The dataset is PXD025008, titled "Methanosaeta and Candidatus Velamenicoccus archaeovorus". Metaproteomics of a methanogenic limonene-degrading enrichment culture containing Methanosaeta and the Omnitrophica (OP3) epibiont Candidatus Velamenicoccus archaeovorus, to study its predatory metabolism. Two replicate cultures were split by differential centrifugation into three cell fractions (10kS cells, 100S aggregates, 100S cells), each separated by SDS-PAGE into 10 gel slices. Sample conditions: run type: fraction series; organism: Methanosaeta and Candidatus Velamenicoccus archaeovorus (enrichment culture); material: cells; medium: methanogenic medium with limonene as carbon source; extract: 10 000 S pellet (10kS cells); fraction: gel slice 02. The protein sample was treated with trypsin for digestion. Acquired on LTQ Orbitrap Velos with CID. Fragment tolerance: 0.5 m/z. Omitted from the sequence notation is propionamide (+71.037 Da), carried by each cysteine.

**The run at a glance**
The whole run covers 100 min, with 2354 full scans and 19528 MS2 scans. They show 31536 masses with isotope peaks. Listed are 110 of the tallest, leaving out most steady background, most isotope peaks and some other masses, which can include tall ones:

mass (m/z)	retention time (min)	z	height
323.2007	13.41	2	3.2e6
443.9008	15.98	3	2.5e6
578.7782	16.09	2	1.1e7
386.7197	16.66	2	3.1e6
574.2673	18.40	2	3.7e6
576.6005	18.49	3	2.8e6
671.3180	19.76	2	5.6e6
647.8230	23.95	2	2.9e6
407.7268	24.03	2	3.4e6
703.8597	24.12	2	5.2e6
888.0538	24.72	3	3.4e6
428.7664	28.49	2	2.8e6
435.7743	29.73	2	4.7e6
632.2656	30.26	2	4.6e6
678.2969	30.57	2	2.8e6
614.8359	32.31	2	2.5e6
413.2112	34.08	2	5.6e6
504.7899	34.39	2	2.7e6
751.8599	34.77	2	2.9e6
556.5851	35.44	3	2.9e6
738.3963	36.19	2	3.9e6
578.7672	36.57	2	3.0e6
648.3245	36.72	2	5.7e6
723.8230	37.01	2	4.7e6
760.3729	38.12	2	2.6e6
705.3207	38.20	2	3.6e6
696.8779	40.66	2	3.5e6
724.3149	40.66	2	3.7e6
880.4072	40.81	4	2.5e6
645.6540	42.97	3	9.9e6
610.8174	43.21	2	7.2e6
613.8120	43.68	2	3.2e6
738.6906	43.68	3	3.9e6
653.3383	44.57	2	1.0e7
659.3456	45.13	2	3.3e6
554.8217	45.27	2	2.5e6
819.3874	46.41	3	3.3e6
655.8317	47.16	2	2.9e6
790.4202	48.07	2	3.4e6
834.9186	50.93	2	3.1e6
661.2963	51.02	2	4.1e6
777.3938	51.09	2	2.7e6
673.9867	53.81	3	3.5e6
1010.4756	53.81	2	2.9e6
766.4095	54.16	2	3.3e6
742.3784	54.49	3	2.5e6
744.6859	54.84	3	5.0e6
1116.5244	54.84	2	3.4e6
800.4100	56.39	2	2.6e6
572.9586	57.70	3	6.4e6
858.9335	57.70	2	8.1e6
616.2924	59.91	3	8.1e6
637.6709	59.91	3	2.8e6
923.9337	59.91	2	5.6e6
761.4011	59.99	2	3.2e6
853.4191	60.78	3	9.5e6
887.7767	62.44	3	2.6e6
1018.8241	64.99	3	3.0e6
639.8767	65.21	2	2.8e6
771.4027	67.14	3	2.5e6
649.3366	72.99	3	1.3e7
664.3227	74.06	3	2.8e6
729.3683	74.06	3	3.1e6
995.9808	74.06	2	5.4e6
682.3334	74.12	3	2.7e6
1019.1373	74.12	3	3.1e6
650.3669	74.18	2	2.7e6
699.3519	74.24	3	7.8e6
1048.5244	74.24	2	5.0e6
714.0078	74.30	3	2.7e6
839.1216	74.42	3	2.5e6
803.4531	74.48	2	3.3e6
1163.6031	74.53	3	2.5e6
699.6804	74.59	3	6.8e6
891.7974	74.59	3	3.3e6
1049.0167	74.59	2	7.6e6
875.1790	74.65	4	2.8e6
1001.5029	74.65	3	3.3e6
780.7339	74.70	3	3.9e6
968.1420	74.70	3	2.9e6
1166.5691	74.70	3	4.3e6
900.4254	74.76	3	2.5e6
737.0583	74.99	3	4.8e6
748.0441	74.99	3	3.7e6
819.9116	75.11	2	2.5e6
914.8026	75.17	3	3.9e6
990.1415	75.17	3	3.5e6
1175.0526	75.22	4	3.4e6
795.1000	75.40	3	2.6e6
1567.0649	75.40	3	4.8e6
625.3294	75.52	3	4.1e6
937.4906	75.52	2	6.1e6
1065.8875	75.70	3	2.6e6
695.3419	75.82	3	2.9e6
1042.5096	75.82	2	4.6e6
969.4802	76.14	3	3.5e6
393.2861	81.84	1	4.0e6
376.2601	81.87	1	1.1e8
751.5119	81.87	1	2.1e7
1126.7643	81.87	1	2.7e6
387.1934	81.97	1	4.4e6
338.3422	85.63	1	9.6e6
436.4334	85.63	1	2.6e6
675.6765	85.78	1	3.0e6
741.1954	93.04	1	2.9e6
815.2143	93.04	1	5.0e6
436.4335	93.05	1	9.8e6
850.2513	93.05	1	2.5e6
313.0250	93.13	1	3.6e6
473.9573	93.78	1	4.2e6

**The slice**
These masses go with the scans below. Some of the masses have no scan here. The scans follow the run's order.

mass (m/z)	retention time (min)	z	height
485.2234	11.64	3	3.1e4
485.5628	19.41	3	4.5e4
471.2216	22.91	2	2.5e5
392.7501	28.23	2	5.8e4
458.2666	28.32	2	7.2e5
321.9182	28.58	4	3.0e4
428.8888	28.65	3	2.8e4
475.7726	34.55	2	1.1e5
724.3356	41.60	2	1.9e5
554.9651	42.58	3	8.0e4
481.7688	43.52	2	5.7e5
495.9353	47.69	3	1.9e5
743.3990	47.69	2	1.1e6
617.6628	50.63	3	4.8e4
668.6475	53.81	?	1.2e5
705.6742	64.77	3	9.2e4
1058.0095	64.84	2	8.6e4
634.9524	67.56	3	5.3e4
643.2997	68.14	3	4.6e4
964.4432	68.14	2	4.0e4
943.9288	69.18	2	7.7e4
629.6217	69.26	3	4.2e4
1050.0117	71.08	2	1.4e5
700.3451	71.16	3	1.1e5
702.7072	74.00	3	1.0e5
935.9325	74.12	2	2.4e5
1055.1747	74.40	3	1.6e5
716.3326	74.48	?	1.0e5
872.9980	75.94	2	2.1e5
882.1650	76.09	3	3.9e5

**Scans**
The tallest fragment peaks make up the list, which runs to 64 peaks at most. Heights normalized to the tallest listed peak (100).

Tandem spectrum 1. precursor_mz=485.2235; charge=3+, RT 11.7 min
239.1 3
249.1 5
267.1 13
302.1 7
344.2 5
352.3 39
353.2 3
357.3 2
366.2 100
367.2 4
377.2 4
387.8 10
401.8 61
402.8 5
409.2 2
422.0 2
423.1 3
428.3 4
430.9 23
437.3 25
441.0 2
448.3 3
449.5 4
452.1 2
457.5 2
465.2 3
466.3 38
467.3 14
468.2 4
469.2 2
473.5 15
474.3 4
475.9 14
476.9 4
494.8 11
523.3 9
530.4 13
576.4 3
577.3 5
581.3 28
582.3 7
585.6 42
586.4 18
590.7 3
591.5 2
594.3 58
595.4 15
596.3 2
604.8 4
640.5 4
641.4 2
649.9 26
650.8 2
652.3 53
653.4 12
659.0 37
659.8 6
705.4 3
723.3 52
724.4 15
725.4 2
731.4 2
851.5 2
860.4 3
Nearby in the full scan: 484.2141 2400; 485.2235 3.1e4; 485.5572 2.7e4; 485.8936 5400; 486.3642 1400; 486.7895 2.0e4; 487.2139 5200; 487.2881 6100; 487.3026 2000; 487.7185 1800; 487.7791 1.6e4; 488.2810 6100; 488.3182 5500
Ion assignments:
- 239.1: a2
- 249.1: b2-H2O
- 267.1: b2
- 366.2: b7++
- 377.2: b3-H2O
- 401.8: b8++
- 409.2: y3
- 430.9: y8++
- 437.3: b9++
- 466.3: y4 or y9++
- 494.8: b10++
- 523.3: b5 or b11++
- 530.4: y11++
- 581.3: y5
- 582.3: y5 iso1
- 594.3: b6 or y12++
- 604.8: b12++
- 649.9: y13-H2O++
- 652.3: y6
- 653.4: y6 iso1
- 659.0: y13++
- 705.4: y7-H2O
- 723.3: y7
- 724.4: y7 iso1
- 731.4: b7
- 860.4: y8
Interpretation: HEQGAAHAADGYAR, probability 99%

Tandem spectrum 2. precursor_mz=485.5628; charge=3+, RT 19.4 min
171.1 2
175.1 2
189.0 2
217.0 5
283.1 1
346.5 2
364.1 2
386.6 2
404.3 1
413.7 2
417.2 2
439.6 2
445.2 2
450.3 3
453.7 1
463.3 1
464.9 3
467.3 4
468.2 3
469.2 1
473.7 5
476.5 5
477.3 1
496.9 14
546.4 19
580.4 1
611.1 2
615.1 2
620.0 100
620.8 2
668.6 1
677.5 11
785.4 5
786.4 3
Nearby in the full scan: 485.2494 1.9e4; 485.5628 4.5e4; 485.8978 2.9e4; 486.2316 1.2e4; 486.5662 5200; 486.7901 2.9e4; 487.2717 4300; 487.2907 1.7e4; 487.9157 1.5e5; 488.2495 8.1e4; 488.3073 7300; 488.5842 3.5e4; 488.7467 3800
Ion assignments:
- 217.0: b2
- 413.7: y11+++
- 467.3: b9-H2O++
- 476.5: b9++
- 496.9: y9++
- 546.4: y10++
- 620.0: y11++
- 677.5: y12++
Interpretation: TDFVNADSTDKNK, probability 99%

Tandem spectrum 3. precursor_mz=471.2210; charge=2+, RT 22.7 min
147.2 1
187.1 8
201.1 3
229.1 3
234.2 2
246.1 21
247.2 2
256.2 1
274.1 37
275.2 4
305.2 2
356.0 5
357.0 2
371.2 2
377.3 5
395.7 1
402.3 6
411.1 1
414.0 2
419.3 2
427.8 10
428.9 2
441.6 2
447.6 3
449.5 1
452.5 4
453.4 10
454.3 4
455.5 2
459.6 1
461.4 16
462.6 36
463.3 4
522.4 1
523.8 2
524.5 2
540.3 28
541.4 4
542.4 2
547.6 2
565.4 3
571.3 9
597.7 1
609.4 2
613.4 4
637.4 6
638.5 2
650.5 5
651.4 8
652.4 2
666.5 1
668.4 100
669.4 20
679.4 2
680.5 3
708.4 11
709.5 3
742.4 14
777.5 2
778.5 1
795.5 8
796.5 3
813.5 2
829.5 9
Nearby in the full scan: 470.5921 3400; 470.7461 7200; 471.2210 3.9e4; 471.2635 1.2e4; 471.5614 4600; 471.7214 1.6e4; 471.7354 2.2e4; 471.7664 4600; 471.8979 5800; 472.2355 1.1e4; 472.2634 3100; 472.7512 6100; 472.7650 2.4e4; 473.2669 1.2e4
Ion assignments:
- 246.1: a2
- 274.1: b2
- 377.3: y3
- 402.3: b3
- 427.8: y6++
- 462.6: precursor-H2O++
- 540.3: y4
- 541.4: y4 iso1
- 565.4: b4
- 650.5: y5-H2O
- 651.4: y5-NH3
- 652.4: y5-NH3 iso1
- 668.4: y5
- 669.4: y5 iso1
- 777.5: b6-H2O
- 778.5: b6-H2O iso1
- 795.5: b6
- 796.5: b6 iso1
Interpretation: SWQYTEK, probability 99%

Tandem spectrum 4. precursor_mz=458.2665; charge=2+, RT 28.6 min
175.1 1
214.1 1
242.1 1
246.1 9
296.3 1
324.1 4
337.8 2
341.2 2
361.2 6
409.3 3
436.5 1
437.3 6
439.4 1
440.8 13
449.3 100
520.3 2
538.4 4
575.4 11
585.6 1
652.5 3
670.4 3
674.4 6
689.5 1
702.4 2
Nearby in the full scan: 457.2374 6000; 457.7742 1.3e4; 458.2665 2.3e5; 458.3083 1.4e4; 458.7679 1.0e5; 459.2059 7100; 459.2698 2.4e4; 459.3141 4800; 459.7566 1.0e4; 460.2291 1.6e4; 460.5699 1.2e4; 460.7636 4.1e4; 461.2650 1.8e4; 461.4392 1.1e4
Ion assignments:
- 175.1: y1
- 246.1: y2
- 324.1: b3-NH3
- 337.8: y6++
- 341.2: b3
- 361.2: y3
- 437.3: b4-NH3
- 449.3: precursor-H2O++
- 538.4: b5-NH3
- 575.4: y5
- 652.5: b6-H2O
- 670.4: b6
- 674.4: y6
Interpretation: QLVLTDAR, probability 99%

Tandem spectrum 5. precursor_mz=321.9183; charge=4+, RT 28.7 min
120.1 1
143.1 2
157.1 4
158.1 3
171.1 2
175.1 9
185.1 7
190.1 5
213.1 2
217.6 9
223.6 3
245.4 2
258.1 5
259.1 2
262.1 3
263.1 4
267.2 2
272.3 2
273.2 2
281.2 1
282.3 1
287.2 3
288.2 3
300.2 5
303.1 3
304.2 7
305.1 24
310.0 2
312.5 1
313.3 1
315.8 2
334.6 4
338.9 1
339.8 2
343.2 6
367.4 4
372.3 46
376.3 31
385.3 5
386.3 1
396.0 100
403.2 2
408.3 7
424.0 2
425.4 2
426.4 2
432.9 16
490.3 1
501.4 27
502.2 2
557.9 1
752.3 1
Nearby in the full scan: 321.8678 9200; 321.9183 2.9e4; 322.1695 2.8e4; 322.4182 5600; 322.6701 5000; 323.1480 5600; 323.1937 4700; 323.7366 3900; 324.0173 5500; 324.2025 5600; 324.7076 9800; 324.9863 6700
Ion assignments:
- 157.1: y1-H2O
- 171.1: b2
- 175.1: y1
- 217.6: y3++
- 303.1: y2
- 304.2: b5++
- 372.3: y8+++
- 396.0: y9+++
- 408.3: y6++
- 426.4: b7++
- 501.4: y7++
Interpretation: VALWHDEMKR, probability 99%

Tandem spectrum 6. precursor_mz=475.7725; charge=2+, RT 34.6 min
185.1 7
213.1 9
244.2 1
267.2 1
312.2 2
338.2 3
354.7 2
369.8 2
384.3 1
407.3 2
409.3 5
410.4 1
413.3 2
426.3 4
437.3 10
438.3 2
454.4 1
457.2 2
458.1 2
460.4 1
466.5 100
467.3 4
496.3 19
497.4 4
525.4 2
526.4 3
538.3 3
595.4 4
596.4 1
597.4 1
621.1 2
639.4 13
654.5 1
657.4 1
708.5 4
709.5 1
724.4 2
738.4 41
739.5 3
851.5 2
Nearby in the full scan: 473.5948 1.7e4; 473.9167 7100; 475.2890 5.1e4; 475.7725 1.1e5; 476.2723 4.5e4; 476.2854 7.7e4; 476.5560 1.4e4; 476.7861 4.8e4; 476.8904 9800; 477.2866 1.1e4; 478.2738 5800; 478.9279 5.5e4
Ion assignments:
- 185.1: a2
- 213.1: b2
- 312.2: b3
- 407.3: y3
- 413.3: b4
- 426.3: y7++
- 466.5: precursor-H2O++
- 526.4: b5-H2O
- 538.3: y4
- 639.4: y5
- 738.4: y6
- 739.5: y6 iso1
Interpretation: VLVTMYPK, probability 99%

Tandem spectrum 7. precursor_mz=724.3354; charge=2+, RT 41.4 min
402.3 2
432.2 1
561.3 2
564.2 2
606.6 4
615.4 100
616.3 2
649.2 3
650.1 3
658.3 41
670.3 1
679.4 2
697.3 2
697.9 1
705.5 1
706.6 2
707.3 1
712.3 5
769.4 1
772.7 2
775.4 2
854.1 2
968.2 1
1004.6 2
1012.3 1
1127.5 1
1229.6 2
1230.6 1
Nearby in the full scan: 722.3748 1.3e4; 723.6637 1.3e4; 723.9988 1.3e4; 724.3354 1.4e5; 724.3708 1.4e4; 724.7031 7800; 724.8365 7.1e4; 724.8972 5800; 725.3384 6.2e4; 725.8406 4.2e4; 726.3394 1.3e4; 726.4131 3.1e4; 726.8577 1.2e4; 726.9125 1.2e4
Ion assignments:
- 606.6: y10-H2O++
- 615.4: y10++
- 1229.6: y10
- 1230.6: y10 iso1
Interpretation: SMPQNDTIEAWR, probability 90%

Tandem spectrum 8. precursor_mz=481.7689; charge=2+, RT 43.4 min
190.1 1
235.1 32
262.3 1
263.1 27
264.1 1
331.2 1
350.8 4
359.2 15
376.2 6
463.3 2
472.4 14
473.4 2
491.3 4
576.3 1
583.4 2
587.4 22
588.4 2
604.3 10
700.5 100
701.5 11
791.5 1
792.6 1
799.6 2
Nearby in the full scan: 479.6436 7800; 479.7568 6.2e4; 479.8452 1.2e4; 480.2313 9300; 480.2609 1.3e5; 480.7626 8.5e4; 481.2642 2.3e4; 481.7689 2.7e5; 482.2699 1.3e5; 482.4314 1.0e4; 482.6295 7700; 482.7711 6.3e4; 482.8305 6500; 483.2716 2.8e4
Ion assignments:
- 235.1: a2
- 263.1: b2
- 350.8: y6++
- 359.2: y3
- 376.2: b3
- 472.4: y4
- 491.3: b4
- 587.4: y5
- 588.4: y5 iso1
- 604.3: b5
- 700.5: y6
Interpretation: YVLDLPSR, probability 99%

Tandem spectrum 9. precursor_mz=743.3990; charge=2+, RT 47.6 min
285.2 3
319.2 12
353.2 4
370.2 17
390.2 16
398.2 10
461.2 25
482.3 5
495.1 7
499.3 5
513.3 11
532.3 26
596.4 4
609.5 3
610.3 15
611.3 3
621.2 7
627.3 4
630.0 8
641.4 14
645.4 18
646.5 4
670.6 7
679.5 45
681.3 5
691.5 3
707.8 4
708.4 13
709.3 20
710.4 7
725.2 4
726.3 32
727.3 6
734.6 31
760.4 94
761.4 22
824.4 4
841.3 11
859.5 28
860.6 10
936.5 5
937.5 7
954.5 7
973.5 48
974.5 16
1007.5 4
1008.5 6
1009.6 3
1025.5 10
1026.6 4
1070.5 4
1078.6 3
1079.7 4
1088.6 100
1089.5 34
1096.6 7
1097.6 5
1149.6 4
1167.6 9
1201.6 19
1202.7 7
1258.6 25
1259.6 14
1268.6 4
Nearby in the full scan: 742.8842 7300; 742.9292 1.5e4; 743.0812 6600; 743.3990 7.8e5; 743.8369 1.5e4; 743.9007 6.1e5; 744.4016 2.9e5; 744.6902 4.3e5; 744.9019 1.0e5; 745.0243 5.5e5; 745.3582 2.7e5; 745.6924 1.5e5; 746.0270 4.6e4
Ion assignments:
- 285.2: b4
- 319.2: y3
- 370.2: a5
- 390.2: y4
- 398.2: b5
- 461.2: y5
- 513.3: b6
- 532.3: y6
- 610.3: b7-NH3
- 611.3: b7-NH3 iso1
- 627.3: b7
- 630.0: y13++
- 645.4: y7
- 646.5: y7 iso1
- 679.5: y14++
- 709.3: b8-NH3
- 710.4: b8-NH3 iso1
- 726.3: b8
- 727.3: b8 iso1
- 734.6: precursor-H2O++
- 760.4: y8
- 761.4: y8 iso1
- 824.4: b9-NH3
- 841.3: b9
- 859.5: y9
- 860.6: y9 iso1
- 936.5: b10-H2O
- 937.5: b10-NH3
- 954.5: b10
- 973.5: y10
- 974.5: y10 iso1
- 1007.5: b11-H2O
- 1008.5: b11-NH3
- 1009.6: b11-NH3 iso1
- 1025.5: b11
- 1026.6: b11 iso1
- 1070.5: y11-H2O
- 1078.6: b12-H2O
- 1079.7: b12-NH3
- 1088.6: y11
- 1089.5: y11 iso1
- 1096.6: b12
- 1097.6: b12 iso1
- 1149.6: b13-H2O
- 1167.6: b13
- 1201.6: y12
- 1202.7: y12 iso1
- 1258.6: y13
- 1259.6: y13 iso1
- 1268.6: b14
Interpretation: AGVGLDNVDLAAATAK, probability 99%

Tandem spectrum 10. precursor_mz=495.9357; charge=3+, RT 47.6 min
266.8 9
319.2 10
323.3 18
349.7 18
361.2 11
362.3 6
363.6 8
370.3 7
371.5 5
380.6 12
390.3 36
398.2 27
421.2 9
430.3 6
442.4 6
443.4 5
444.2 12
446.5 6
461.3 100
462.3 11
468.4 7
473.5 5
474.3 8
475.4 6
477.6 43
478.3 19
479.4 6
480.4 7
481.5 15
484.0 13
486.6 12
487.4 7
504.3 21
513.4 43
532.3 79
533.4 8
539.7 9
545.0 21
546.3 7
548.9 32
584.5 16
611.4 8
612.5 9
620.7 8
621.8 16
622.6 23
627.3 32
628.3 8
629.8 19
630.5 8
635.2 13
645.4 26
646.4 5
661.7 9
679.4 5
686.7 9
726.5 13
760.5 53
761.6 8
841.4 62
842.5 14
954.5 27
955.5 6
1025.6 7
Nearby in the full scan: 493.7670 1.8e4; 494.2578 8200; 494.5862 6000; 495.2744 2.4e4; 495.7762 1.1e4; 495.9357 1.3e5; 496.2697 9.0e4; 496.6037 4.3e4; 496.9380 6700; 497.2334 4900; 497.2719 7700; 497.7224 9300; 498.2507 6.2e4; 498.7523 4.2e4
Same neutral mass as scan 9, in a different charge state and at about the same time. Recurring here: scan 9's y3, y4, y5, y6, y7, y8, y13++ and y14++.
Ion assignments:
- 266.8: y6++
- 319.2: y3
- 323.3: y7++
- 363.6: b8++
- 370.3: a5
- 380.6: y8++
- 390.3: y4
- 398.2: b5
- 421.2: b9++
- 430.3: y9++
- 461.3: y5
- 462.3: y5 iso1
- 477.6: b10++
- 504.3: b11-H2O++
- 513.4: b11++
- 532.3: y6
- 533.4: y6 iso1
- 545.0: y11++
- 548.9: b12++
- 584.5: b13++
- 627.3: b7
- 628.3: b7 iso1
- 629.8: y13++
- 645.4: y7
- 646.4: y7 iso1
- 679.4: y14++
- 726.5: b8
- 760.5: y8
- 761.6: y8 iso1
- 841.4: b9
- 842.5: b9 iso1
- 954.5: b10
- 1025.6: b11
Interpretation: AGVGLDNVDLAAATAK, probability 99%

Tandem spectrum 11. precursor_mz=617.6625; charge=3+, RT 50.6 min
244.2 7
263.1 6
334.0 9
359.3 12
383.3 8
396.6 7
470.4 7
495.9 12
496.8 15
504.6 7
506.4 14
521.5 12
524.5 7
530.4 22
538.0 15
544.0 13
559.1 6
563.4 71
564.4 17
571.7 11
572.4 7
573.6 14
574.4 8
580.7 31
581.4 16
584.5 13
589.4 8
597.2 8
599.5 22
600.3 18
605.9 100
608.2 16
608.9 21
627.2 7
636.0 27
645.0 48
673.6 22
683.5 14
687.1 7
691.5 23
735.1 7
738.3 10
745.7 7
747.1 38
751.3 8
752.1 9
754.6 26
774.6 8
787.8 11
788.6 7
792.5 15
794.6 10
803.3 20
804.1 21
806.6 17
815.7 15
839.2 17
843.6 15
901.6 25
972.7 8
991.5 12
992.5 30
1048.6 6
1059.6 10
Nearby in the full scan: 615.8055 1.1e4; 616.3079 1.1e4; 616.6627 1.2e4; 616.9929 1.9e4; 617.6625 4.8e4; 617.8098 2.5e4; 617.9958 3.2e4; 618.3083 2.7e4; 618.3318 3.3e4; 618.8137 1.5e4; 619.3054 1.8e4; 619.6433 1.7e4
Ion assignments:
- 359.3: y3
- 383.3: b3
- 506.4: y4
- 521.5: b9-H2O++
- 530.4: b9++
- 563.4: y5
- 564.4: y5 iso1
- 580.7: b10++
- 599.5: a5
- 636.0: b11-H2O++
- 645.0: b11++
- 673.6: b12++
- 691.5: y6
- 735.1: y13++
- 747.1: b13++
- 774.6: y7-H2O
- 792.5: y7
- 794.6: b14-H2O++
- 839.2: b15++
- 843.6: b7
- 1059.6: b9
Interpretation: LIRPFSESETQGFLAR, probability 99%

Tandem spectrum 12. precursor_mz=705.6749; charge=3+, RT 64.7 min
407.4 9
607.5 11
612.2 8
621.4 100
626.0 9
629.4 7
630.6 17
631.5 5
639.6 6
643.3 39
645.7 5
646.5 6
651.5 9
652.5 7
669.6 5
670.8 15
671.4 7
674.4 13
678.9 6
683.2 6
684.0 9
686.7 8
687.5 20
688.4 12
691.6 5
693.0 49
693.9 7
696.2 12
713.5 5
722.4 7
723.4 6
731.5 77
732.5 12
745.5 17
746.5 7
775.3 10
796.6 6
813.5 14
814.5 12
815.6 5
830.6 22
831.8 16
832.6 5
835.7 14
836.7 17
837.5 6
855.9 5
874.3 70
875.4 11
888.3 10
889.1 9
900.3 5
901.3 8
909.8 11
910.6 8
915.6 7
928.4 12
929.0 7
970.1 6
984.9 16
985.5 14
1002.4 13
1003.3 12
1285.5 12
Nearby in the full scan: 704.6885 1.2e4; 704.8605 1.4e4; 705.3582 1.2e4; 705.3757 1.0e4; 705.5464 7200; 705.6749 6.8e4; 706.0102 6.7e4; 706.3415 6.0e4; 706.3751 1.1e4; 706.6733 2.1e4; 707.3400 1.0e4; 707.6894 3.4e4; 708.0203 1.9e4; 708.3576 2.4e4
Ion assignments:
- 621.4: y12++
- 643.3: b10++
- 670.8: y13++
- 674.4: y6
- 684.0: b11-H2O++
- 693.0: b11++
- 713.5: y7-H2O
- 731.5: y7
- 732.5: y7 iso1
- 775.3: b5
- 813.5: y8-NH3 or b14-H2O++
- 830.6: y8
- 874.3: b6
- 875.4: b6 iso1
- 928.4: b16++
- 984.9: b17++
- 1285.5: b10
Interpretation: YYDWM(ox)VPQDAVGDSVLIK, probability 90%

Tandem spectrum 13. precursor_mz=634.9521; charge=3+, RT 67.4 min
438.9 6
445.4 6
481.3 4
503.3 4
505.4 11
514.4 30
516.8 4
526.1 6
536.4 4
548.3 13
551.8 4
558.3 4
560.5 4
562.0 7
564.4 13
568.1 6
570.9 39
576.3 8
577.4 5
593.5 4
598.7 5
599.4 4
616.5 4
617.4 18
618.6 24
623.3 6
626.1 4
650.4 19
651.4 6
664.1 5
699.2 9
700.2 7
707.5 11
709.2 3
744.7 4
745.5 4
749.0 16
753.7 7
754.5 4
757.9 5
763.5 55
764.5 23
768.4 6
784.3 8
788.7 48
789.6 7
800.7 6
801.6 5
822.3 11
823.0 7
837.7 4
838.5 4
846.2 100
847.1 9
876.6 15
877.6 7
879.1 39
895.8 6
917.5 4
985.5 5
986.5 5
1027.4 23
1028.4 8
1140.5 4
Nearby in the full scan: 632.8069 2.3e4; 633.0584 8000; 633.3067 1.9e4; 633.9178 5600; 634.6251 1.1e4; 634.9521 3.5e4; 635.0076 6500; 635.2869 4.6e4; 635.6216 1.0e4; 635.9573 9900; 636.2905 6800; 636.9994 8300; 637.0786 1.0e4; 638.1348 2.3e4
Ion assignments:
- 481.3: b4
- 503.3: y8++
- 505.4: b9-H2O++
- 514.4: b9++
- 536.4: y4
- 560.5: y9++
- 570.9: b10++
- 618.6: b11-H2O++
- 650.4: y5
- 651.4: y5 iso1
- 749.0: b13++
- 763.5: y6
- 764.5: y6 iso1
- 784.3: b7
- 822.3: b14++
- 876.6: y7
- 877.6: y7 iso1
- 879.1: b15++
- 1027.4: b9
- 1028.4: b9 iso1
- 1140.5: b10
Interpretation: M(ox)M(ox)DASSENEILNEFLK, probability 99%

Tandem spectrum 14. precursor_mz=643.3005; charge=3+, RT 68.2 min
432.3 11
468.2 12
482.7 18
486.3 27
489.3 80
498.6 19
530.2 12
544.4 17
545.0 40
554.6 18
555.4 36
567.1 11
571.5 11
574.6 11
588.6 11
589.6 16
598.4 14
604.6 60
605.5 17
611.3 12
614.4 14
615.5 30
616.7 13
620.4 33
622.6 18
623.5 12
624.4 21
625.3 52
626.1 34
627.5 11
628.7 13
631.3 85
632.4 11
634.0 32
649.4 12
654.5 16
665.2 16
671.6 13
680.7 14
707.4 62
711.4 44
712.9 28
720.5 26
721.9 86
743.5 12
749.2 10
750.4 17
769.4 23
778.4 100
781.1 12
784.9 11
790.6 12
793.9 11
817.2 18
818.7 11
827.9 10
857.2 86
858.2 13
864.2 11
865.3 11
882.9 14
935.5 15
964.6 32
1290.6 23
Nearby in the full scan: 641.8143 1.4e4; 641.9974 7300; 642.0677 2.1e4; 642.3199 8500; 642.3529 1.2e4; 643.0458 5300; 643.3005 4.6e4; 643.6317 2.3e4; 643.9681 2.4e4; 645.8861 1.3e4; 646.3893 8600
Ion assignments:
- 432.3: y3
- 482.7: y8++ or b9++
- 486.3: b5
- 489.3: y4
- 611.3: b11++
- 620.4: y5
- 649.4: b6
- 707.4: y6
- 711.4: b13-H2O++
- 720.5: b13++
- 721.9: y12++
- 749.2: b14++
- 750.4: b7
- 778.4: y7
- 964.6: b9 or y8
Interpretation: GTDVLYTDVWASMGQER, probability 99%

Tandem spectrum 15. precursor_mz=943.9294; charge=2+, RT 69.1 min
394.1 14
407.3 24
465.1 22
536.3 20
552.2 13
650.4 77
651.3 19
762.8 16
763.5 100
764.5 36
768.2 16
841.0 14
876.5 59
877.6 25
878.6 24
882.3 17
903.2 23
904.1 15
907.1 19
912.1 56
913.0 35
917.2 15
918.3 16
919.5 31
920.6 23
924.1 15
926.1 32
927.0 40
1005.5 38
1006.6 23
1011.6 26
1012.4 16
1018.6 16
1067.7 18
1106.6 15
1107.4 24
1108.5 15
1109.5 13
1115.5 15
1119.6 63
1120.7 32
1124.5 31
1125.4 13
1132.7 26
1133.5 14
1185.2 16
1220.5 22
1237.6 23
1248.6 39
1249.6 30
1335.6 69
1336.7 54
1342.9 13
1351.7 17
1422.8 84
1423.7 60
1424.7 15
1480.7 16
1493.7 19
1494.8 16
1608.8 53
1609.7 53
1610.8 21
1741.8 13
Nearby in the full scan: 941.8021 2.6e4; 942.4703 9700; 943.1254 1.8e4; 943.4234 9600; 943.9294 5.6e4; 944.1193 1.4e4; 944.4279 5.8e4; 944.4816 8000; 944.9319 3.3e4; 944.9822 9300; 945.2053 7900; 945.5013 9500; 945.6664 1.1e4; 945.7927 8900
Compared with scan 13, this peptide measures about 15.99 Da lighter. Shared peaks include scan 13's y4, y5, y6 and y7. Shifted by that mass: that scan's b4 to 465.1, b7 to 768.2, b10 to 1124.5.
Ion assignments:
- 394.1: b3
- 407.3: y3
- 465.1: b4
- 536.3: y4
- 552.2: b5
- 650.4: y5
- 651.3: y5 iso1
- 763.5: y6
- 764.5: y6 iso1
- 768.2: b7
- 876.5: y7
- 877.6: y7 iso1
- 882.3: b8
- 1005.5: y8
- 1006.6: y8 iso1
- 1107.4: b10-NH3
- 1108.5: b10-NH3 iso1
- 1119.6: y9
- 1120.7: y9 iso1
- 1124.5: b10
- 1125.4: b10 iso1
- 1220.5: b11-NH3
- 1237.6: b11
- 1248.6: y10
- 1249.6: y10 iso1
- 1335.6: y11
- 1336.7: y11 iso1
- 1422.8: y12
- 1423.7: y12 iso1
- 1480.7: b13
- 1493.7: y13
- 1494.8: y13 iso1
- 1608.8: y14
- 1609.7: y14 iso1
Interpretation: MM(ox)DASSENEILNEFLK, probability 85%; else M(ox)MDASSENEILNEFLK, probability 10%
The site of the modification is ambiguous.

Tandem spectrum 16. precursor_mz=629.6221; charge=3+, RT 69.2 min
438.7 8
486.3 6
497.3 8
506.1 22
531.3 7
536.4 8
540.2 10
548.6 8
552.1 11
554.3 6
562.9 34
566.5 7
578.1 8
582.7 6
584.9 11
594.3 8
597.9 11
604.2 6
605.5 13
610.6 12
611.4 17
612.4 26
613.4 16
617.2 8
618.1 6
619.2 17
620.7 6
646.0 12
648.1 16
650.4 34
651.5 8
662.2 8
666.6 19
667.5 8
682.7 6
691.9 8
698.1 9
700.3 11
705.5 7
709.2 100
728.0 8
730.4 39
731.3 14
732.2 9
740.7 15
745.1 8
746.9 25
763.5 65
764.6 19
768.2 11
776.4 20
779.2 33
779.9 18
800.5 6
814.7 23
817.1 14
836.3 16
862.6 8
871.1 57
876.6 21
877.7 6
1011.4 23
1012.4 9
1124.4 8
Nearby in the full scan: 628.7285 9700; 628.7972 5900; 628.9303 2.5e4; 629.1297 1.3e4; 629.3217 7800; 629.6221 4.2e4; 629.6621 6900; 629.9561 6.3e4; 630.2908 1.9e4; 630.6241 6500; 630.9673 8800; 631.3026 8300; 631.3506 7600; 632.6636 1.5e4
The same neutral mass as scan 15, in a different charge state and at about the same time. A modification may sit on another residue here, which would move the fragments between the two sites. The peaks in common include scan 15's b5, b7, b10, y4, y5, y6 and y7.
Ion assignments:
- 497.3: b9-H2O++
- 506.1: b9++
- 536.4: y4
- 552.1: b5
- 562.9: b10++
- 619.2: b11++
- 650.4: y5
- 651.5: y5 iso1
- 763.5: y6
- 764.6: y6 iso1
- 768.2: b7
- 814.7: b14++
- 876.6: y7
- 877.7: y7 iso1
- 1011.4: b9
- 1012.4: b9 iso1
- 1124.4: b10
Interpretation: M(ox)MDASSENEILNEFLK, probability 55%; else MM(ox)DASSENEILNEFLK, probability 35%
The site of the modification is ambiguous.

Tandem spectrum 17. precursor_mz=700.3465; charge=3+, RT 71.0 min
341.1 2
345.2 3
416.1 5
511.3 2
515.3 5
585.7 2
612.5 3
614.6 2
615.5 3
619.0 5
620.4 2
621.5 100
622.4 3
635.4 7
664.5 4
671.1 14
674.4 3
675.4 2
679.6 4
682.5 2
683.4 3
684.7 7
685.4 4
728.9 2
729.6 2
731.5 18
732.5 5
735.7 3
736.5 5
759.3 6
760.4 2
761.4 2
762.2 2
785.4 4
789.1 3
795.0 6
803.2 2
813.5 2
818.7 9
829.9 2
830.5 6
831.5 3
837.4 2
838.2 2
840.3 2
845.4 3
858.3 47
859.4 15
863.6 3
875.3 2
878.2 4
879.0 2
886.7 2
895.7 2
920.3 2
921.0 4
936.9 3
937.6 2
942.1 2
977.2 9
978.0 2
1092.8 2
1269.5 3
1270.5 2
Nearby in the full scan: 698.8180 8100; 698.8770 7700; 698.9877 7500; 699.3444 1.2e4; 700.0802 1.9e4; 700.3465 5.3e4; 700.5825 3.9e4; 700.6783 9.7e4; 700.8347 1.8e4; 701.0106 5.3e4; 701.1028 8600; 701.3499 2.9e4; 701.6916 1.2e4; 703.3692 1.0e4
Against scan 12, the neutral mass is about 15.99 Da lighter. Recurring here: that scan's y6, y7, y8, y12++ and y13++. Shifted by that mass, divided by the ion's charge: that scan's b5 to 759.3, b6 to 858.3, b10 to 1269.5, b10++ to 635.4, b17++ to 977.2.
Ion assignments:
- 621.5: y12++
- 635.4: b10++
- 671.1: y13++
- 674.4: y6
- 731.5: y7
- 732.5: y7 iso1
- 736.5: y14++
- 759.3: b5
- 760.4: b5 iso1
- 830.5: y8
- 831.5: y8 iso1
- 858.3: b6
- 859.4: b6 iso1
- 977.2: b17++
- 1269.5: b10
- 1270.5: b10 iso1
Interpretation: YYDWMVPQDAVGDSVLIK, probability 90%

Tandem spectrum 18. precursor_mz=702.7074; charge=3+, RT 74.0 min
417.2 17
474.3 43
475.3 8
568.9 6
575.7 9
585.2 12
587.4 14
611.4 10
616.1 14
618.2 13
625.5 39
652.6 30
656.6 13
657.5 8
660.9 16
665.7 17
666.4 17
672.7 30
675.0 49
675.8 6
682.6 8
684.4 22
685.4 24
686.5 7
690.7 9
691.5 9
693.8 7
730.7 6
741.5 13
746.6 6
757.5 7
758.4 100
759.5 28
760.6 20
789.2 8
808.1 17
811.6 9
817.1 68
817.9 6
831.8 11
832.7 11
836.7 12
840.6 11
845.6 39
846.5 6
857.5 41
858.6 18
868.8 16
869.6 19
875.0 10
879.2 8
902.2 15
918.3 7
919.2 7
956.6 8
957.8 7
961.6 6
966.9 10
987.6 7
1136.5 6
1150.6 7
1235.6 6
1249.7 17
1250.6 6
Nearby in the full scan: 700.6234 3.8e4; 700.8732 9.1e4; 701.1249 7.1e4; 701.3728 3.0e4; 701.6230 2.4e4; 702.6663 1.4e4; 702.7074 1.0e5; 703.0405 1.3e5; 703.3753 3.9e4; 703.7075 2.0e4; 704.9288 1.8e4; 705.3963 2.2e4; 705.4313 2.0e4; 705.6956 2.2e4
Ion assignments:
- 417.2: y3
- 474.3: y4
- 475.3: y4 iso1
- 575.7: b10++
- 585.2: b5
- 587.4: y5
- 675.0: b12++
- 684.4: y6-NH3
- 757.5: b7
- 758.4: y7
- 759.5: y7 iso1
- 808.1: b15-H2O++
- 817.1: b15++
- 840.6: b8-H2O or y8-NH3
- 845.6: b16++
- 857.5: y8
- 858.6: y8 iso1
- 902.2: b17++
- 956.6: y9
- 966.9: b18++
- 987.6: b9
- 1150.6: b10
- 1249.7: b11
- 1250.6: b11 iso1
Interpretation: KDDLIATTEYVVGNIGLER, probability 99%

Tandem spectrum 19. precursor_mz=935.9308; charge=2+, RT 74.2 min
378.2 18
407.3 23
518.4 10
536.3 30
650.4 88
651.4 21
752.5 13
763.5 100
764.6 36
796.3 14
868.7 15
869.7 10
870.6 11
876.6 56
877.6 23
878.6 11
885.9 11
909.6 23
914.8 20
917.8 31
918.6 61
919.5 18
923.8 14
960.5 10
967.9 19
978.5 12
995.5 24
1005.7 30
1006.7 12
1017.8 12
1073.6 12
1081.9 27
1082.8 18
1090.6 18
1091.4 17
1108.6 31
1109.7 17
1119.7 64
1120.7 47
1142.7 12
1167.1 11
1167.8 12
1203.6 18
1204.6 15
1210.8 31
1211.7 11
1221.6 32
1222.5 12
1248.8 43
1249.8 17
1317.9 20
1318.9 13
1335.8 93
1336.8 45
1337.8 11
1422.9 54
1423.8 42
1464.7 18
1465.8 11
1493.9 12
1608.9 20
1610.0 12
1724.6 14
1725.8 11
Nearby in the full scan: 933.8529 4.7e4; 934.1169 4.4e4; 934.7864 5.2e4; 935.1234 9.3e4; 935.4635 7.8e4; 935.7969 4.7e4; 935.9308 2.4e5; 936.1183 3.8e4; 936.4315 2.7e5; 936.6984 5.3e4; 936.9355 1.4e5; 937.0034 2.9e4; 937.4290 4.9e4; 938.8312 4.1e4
Compared with scan 15, the neutral mass is about 16.00 Da lighter. Shared peaks include scan 15's y7, y8, y9, y10, y11, y12, y13 and y14. Moved by the same mass: scan 15's b3 to 378.2, b7 to 752.5, b10 to 1108.6, b11 to 1221.6, b13 to 1464.7.
Ion assignments:
- 378.2: b3
- 407.3: y3
- 518.4: y4-H2O or b5-H2O
- 536.3: b5 or y4
- 650.4: y5
- 651.4: y5 iso1
- 752.5: b7
- 763.5: y6
- 764.6: y6 iso1
- 870.6: y15++
- 876.6: y7
- 877.6: y7 iso1
- 995.5: b9
- 1005.7: y8
- 1006.7: y8 iso1
- 1090.6: b10-H2O
- 1108.6: b10
- 1109.7: b10 iso1
- 1119.7: y9
- 1120.7: y9 iso1
- 1203.6: b11-H2O
- 1221.6: b11
- 1222.5: b11 iso1
- 1248.8: y10
- 1249.8: y10 iso1
- 1335.8: y11
- 1336.8: y11 iso1
- 1422.9: y12
- 1423.8: y12 iso1
- 1464.7: b13
- 1465.8: b13 iso1
- 1493.9: y13
- 1608.9: y14
- 1610.0: y14 iso1
Interpretation: MMDASSENEILNEFLK, probability 99%

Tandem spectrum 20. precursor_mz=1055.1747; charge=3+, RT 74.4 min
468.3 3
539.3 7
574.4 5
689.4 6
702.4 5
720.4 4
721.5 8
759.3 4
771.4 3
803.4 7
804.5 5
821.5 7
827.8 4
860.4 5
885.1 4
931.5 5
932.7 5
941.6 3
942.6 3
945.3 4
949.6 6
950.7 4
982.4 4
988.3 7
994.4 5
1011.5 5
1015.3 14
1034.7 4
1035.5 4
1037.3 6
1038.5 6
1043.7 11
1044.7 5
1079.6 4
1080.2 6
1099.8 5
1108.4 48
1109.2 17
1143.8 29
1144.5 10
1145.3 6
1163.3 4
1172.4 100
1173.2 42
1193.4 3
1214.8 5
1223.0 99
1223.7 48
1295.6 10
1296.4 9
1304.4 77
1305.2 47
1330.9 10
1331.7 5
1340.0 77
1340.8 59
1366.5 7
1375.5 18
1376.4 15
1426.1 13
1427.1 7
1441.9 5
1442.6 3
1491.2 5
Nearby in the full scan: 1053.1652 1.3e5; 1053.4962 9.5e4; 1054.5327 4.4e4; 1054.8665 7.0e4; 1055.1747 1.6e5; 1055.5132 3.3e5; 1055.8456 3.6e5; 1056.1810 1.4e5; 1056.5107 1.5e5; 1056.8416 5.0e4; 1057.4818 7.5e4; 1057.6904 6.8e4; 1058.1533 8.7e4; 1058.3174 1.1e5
Ion assignments:
- 468.3: b5-H2O
- 539.3: b6-H2O
- 574.4: y5
- 689.4: y6
- 702.4: b7-H2O
- 720.4: b7
- 821.5: b8
- 860.4: b9-H2O
- 885.1: y16++
- 931.5: b10-H2O
- 941.6: y17++
- 949.6: b10
- 950.7: b10 iso1
- 1015.3: y18++ or y9-NH3
- 1079.6: y19++
- 1108.4: y20++
- 1143.8: y21++
- 1172.4: y22++
- 1223.0: y23++
- 1304.4: y24++
- 1330.9: y25-H2O++
- 1340.0: y25++
- 1375.5: y26++
- 1426.1: y27++
- 1441.9: y13
Interpretation: LAETAAYTGAGEFIDIVSGHQDIDDLTQGR, probability 99%

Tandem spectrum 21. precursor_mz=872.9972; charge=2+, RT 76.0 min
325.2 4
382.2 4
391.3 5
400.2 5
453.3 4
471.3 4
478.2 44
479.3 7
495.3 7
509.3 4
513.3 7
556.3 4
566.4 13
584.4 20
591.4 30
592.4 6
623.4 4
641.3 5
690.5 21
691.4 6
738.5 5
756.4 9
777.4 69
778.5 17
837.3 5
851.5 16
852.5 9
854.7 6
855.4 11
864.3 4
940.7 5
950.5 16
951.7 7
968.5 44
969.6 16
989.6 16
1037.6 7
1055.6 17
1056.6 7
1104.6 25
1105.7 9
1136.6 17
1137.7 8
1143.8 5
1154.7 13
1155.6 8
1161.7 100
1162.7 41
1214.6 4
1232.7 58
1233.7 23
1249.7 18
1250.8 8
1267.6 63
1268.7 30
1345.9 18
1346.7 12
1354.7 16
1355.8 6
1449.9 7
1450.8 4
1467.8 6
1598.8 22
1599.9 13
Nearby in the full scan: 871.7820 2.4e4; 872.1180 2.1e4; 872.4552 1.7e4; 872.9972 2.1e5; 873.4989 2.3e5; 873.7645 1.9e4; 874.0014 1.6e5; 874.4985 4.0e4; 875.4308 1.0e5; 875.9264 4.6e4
Ion assignments:
- 382.2: b5-H2O
- 391.3: y3
- 400.2: b5
- 478.2: y4
- 479.3: y4 iso1
- 513.3: b6
- 556.3: a7
- 566.4: b7-H2O
- 584.4: b7
- 591.4: y5
- 592.4: y5 iso1
- 623.4: b8-H2O
- 641.3: b8
- 690.5: y6
- 691.4: y6 iso1
- 738.5: b9-H2O
- 756.4: b9
- 777.4: y7
- 778.5: y7 iso1
- 851.5: b10-H2O
- 852.5: b10-H2O iso1
- 950.5: b11-H2O
- 951.7: b11-H2O iso1
- 968.5: b11
- 969.6: b11 iso1
- 989.6: y9
- 1037.6: b12-H2O
- 1055.6: b12
- 1056.6: b12 iso1
- 1104.6: y10
- 1105.7: y10 iso1
- 1136.6: b13-H2O
- 1137.7: b13-H2O iso1
- 1143.8: y11-H2O
- 1154.7: b13
- 1155.6: b13 iso1
- 1161.7: y11
- 1162.7: y11 iso1
- 1214.6: y12-H2O
- 1232.7: y12
- 1233.7: y12 iso1
- 1249.7: b14-H2O
- 1250.8: b14-H2O iso1
- 1267.6: b14
- 1268.7: b14 iso1
- 1345.9: y13
- 1346.7: y13 iso1
- 1354.7: b15
- 1355.8: b15 iso1
- 1449.9: b16-H2O
- 1450.8: b16-H2O iso1
- 1467.8: b16
- 1598.8: b17
- 1599.9: b17 iso1
Interpretation: GSAALLAGDLVSVLSLMK, probability 99%

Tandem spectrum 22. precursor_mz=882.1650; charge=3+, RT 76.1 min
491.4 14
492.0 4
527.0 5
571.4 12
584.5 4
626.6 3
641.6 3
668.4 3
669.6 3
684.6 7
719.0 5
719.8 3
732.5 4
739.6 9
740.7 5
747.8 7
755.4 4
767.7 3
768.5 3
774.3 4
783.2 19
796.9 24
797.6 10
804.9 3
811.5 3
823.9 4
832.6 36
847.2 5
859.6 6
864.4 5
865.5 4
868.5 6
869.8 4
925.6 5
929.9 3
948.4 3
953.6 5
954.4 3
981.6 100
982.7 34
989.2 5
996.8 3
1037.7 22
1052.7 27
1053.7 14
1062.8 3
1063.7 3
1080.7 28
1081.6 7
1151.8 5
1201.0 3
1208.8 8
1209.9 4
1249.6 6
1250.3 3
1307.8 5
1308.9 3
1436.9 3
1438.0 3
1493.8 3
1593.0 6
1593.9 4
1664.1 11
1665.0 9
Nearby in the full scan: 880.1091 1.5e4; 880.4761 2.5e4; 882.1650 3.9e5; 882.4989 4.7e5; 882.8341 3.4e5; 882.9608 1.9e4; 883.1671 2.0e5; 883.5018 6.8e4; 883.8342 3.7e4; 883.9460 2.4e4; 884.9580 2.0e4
Ion assignments:
- 491.4: y9++ or b9++
- 527.0: y10++
- 571.4: y5
- 668.4: b6
- 684.6: y6
- 739.6: b7
- 740.7: b7 iso1
- 783.2: y15++
- 796.9: b15++
- 832.6: y16++ or b16++
- 868.5: b8
- 981.6: y9 or b9
- 989.2: y19++
- 1037.7: b20++
- 1052.7: y10
- 1053.7: y10 iso1
- 1062.8: b10-H2O
- 1080.7: b10
- 1081.6: b10 iso1
- 1151.8: y11
- 1208.8: y12 or b11
- 1307.8: b12
- 1308.9: b12 iso1
- 1493.8: b14
- 1593.0: b15
- 1593.9: b15 iso1
- 1664.1: y16 or b16
Interpretation: VNLLDLAELVQVEGVAPEALPDLVK, probability 99%

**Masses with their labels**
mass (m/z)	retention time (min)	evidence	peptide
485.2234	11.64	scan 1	HEQGAAHAADGYAR
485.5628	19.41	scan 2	TDFVNADSTDKNK
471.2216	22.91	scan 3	SWQYTEK
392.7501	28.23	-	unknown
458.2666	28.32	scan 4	QLVLTDAR
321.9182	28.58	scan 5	VALWHDEMKR
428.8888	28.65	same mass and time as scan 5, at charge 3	VALWHDEMKR
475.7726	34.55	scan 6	VLVTMYPK
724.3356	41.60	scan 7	SMPQNDTIEAWR
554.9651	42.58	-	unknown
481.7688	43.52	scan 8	YVLDLPSR
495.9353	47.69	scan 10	AGVGLDNVDLAAATAK
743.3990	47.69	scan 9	AGVGLDNVDLAAATAK
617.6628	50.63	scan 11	LIRPFSESETQGFLAR
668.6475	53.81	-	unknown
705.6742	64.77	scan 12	YYDWM(ox)VPQDAVGDSVLIK
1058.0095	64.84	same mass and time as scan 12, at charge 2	YYDWM(ox)VPQDAVGDSVLIK
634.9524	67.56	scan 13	M(ox)M(ox)DASSENEILNEFLK
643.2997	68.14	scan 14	GTDVLYTDVWASMGQER
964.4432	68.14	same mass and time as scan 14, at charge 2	GTDVLYTDVWASMGQER
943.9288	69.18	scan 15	MM(ox)DASSENEILNEFLK (site uncertain)
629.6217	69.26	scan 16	M(ox)MDASSENEILNEFLK (site uncertain)
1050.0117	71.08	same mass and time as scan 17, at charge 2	YYDWMVPQDAVGDSVLIK
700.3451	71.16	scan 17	YYDWMVPQDAVGDSVLIK
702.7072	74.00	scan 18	KDDLIATTEYVVGNIGLER
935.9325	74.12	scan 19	MMDASSENEILNEFLK
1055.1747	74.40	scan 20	LAETAAYTGAGEFIDIVSGHQDIDDLTQGR
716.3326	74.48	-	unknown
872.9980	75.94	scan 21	GSAALLAGDLVSVLSLMK
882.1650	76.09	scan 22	VNLLDLAELVQVEGVAPEALPDLVK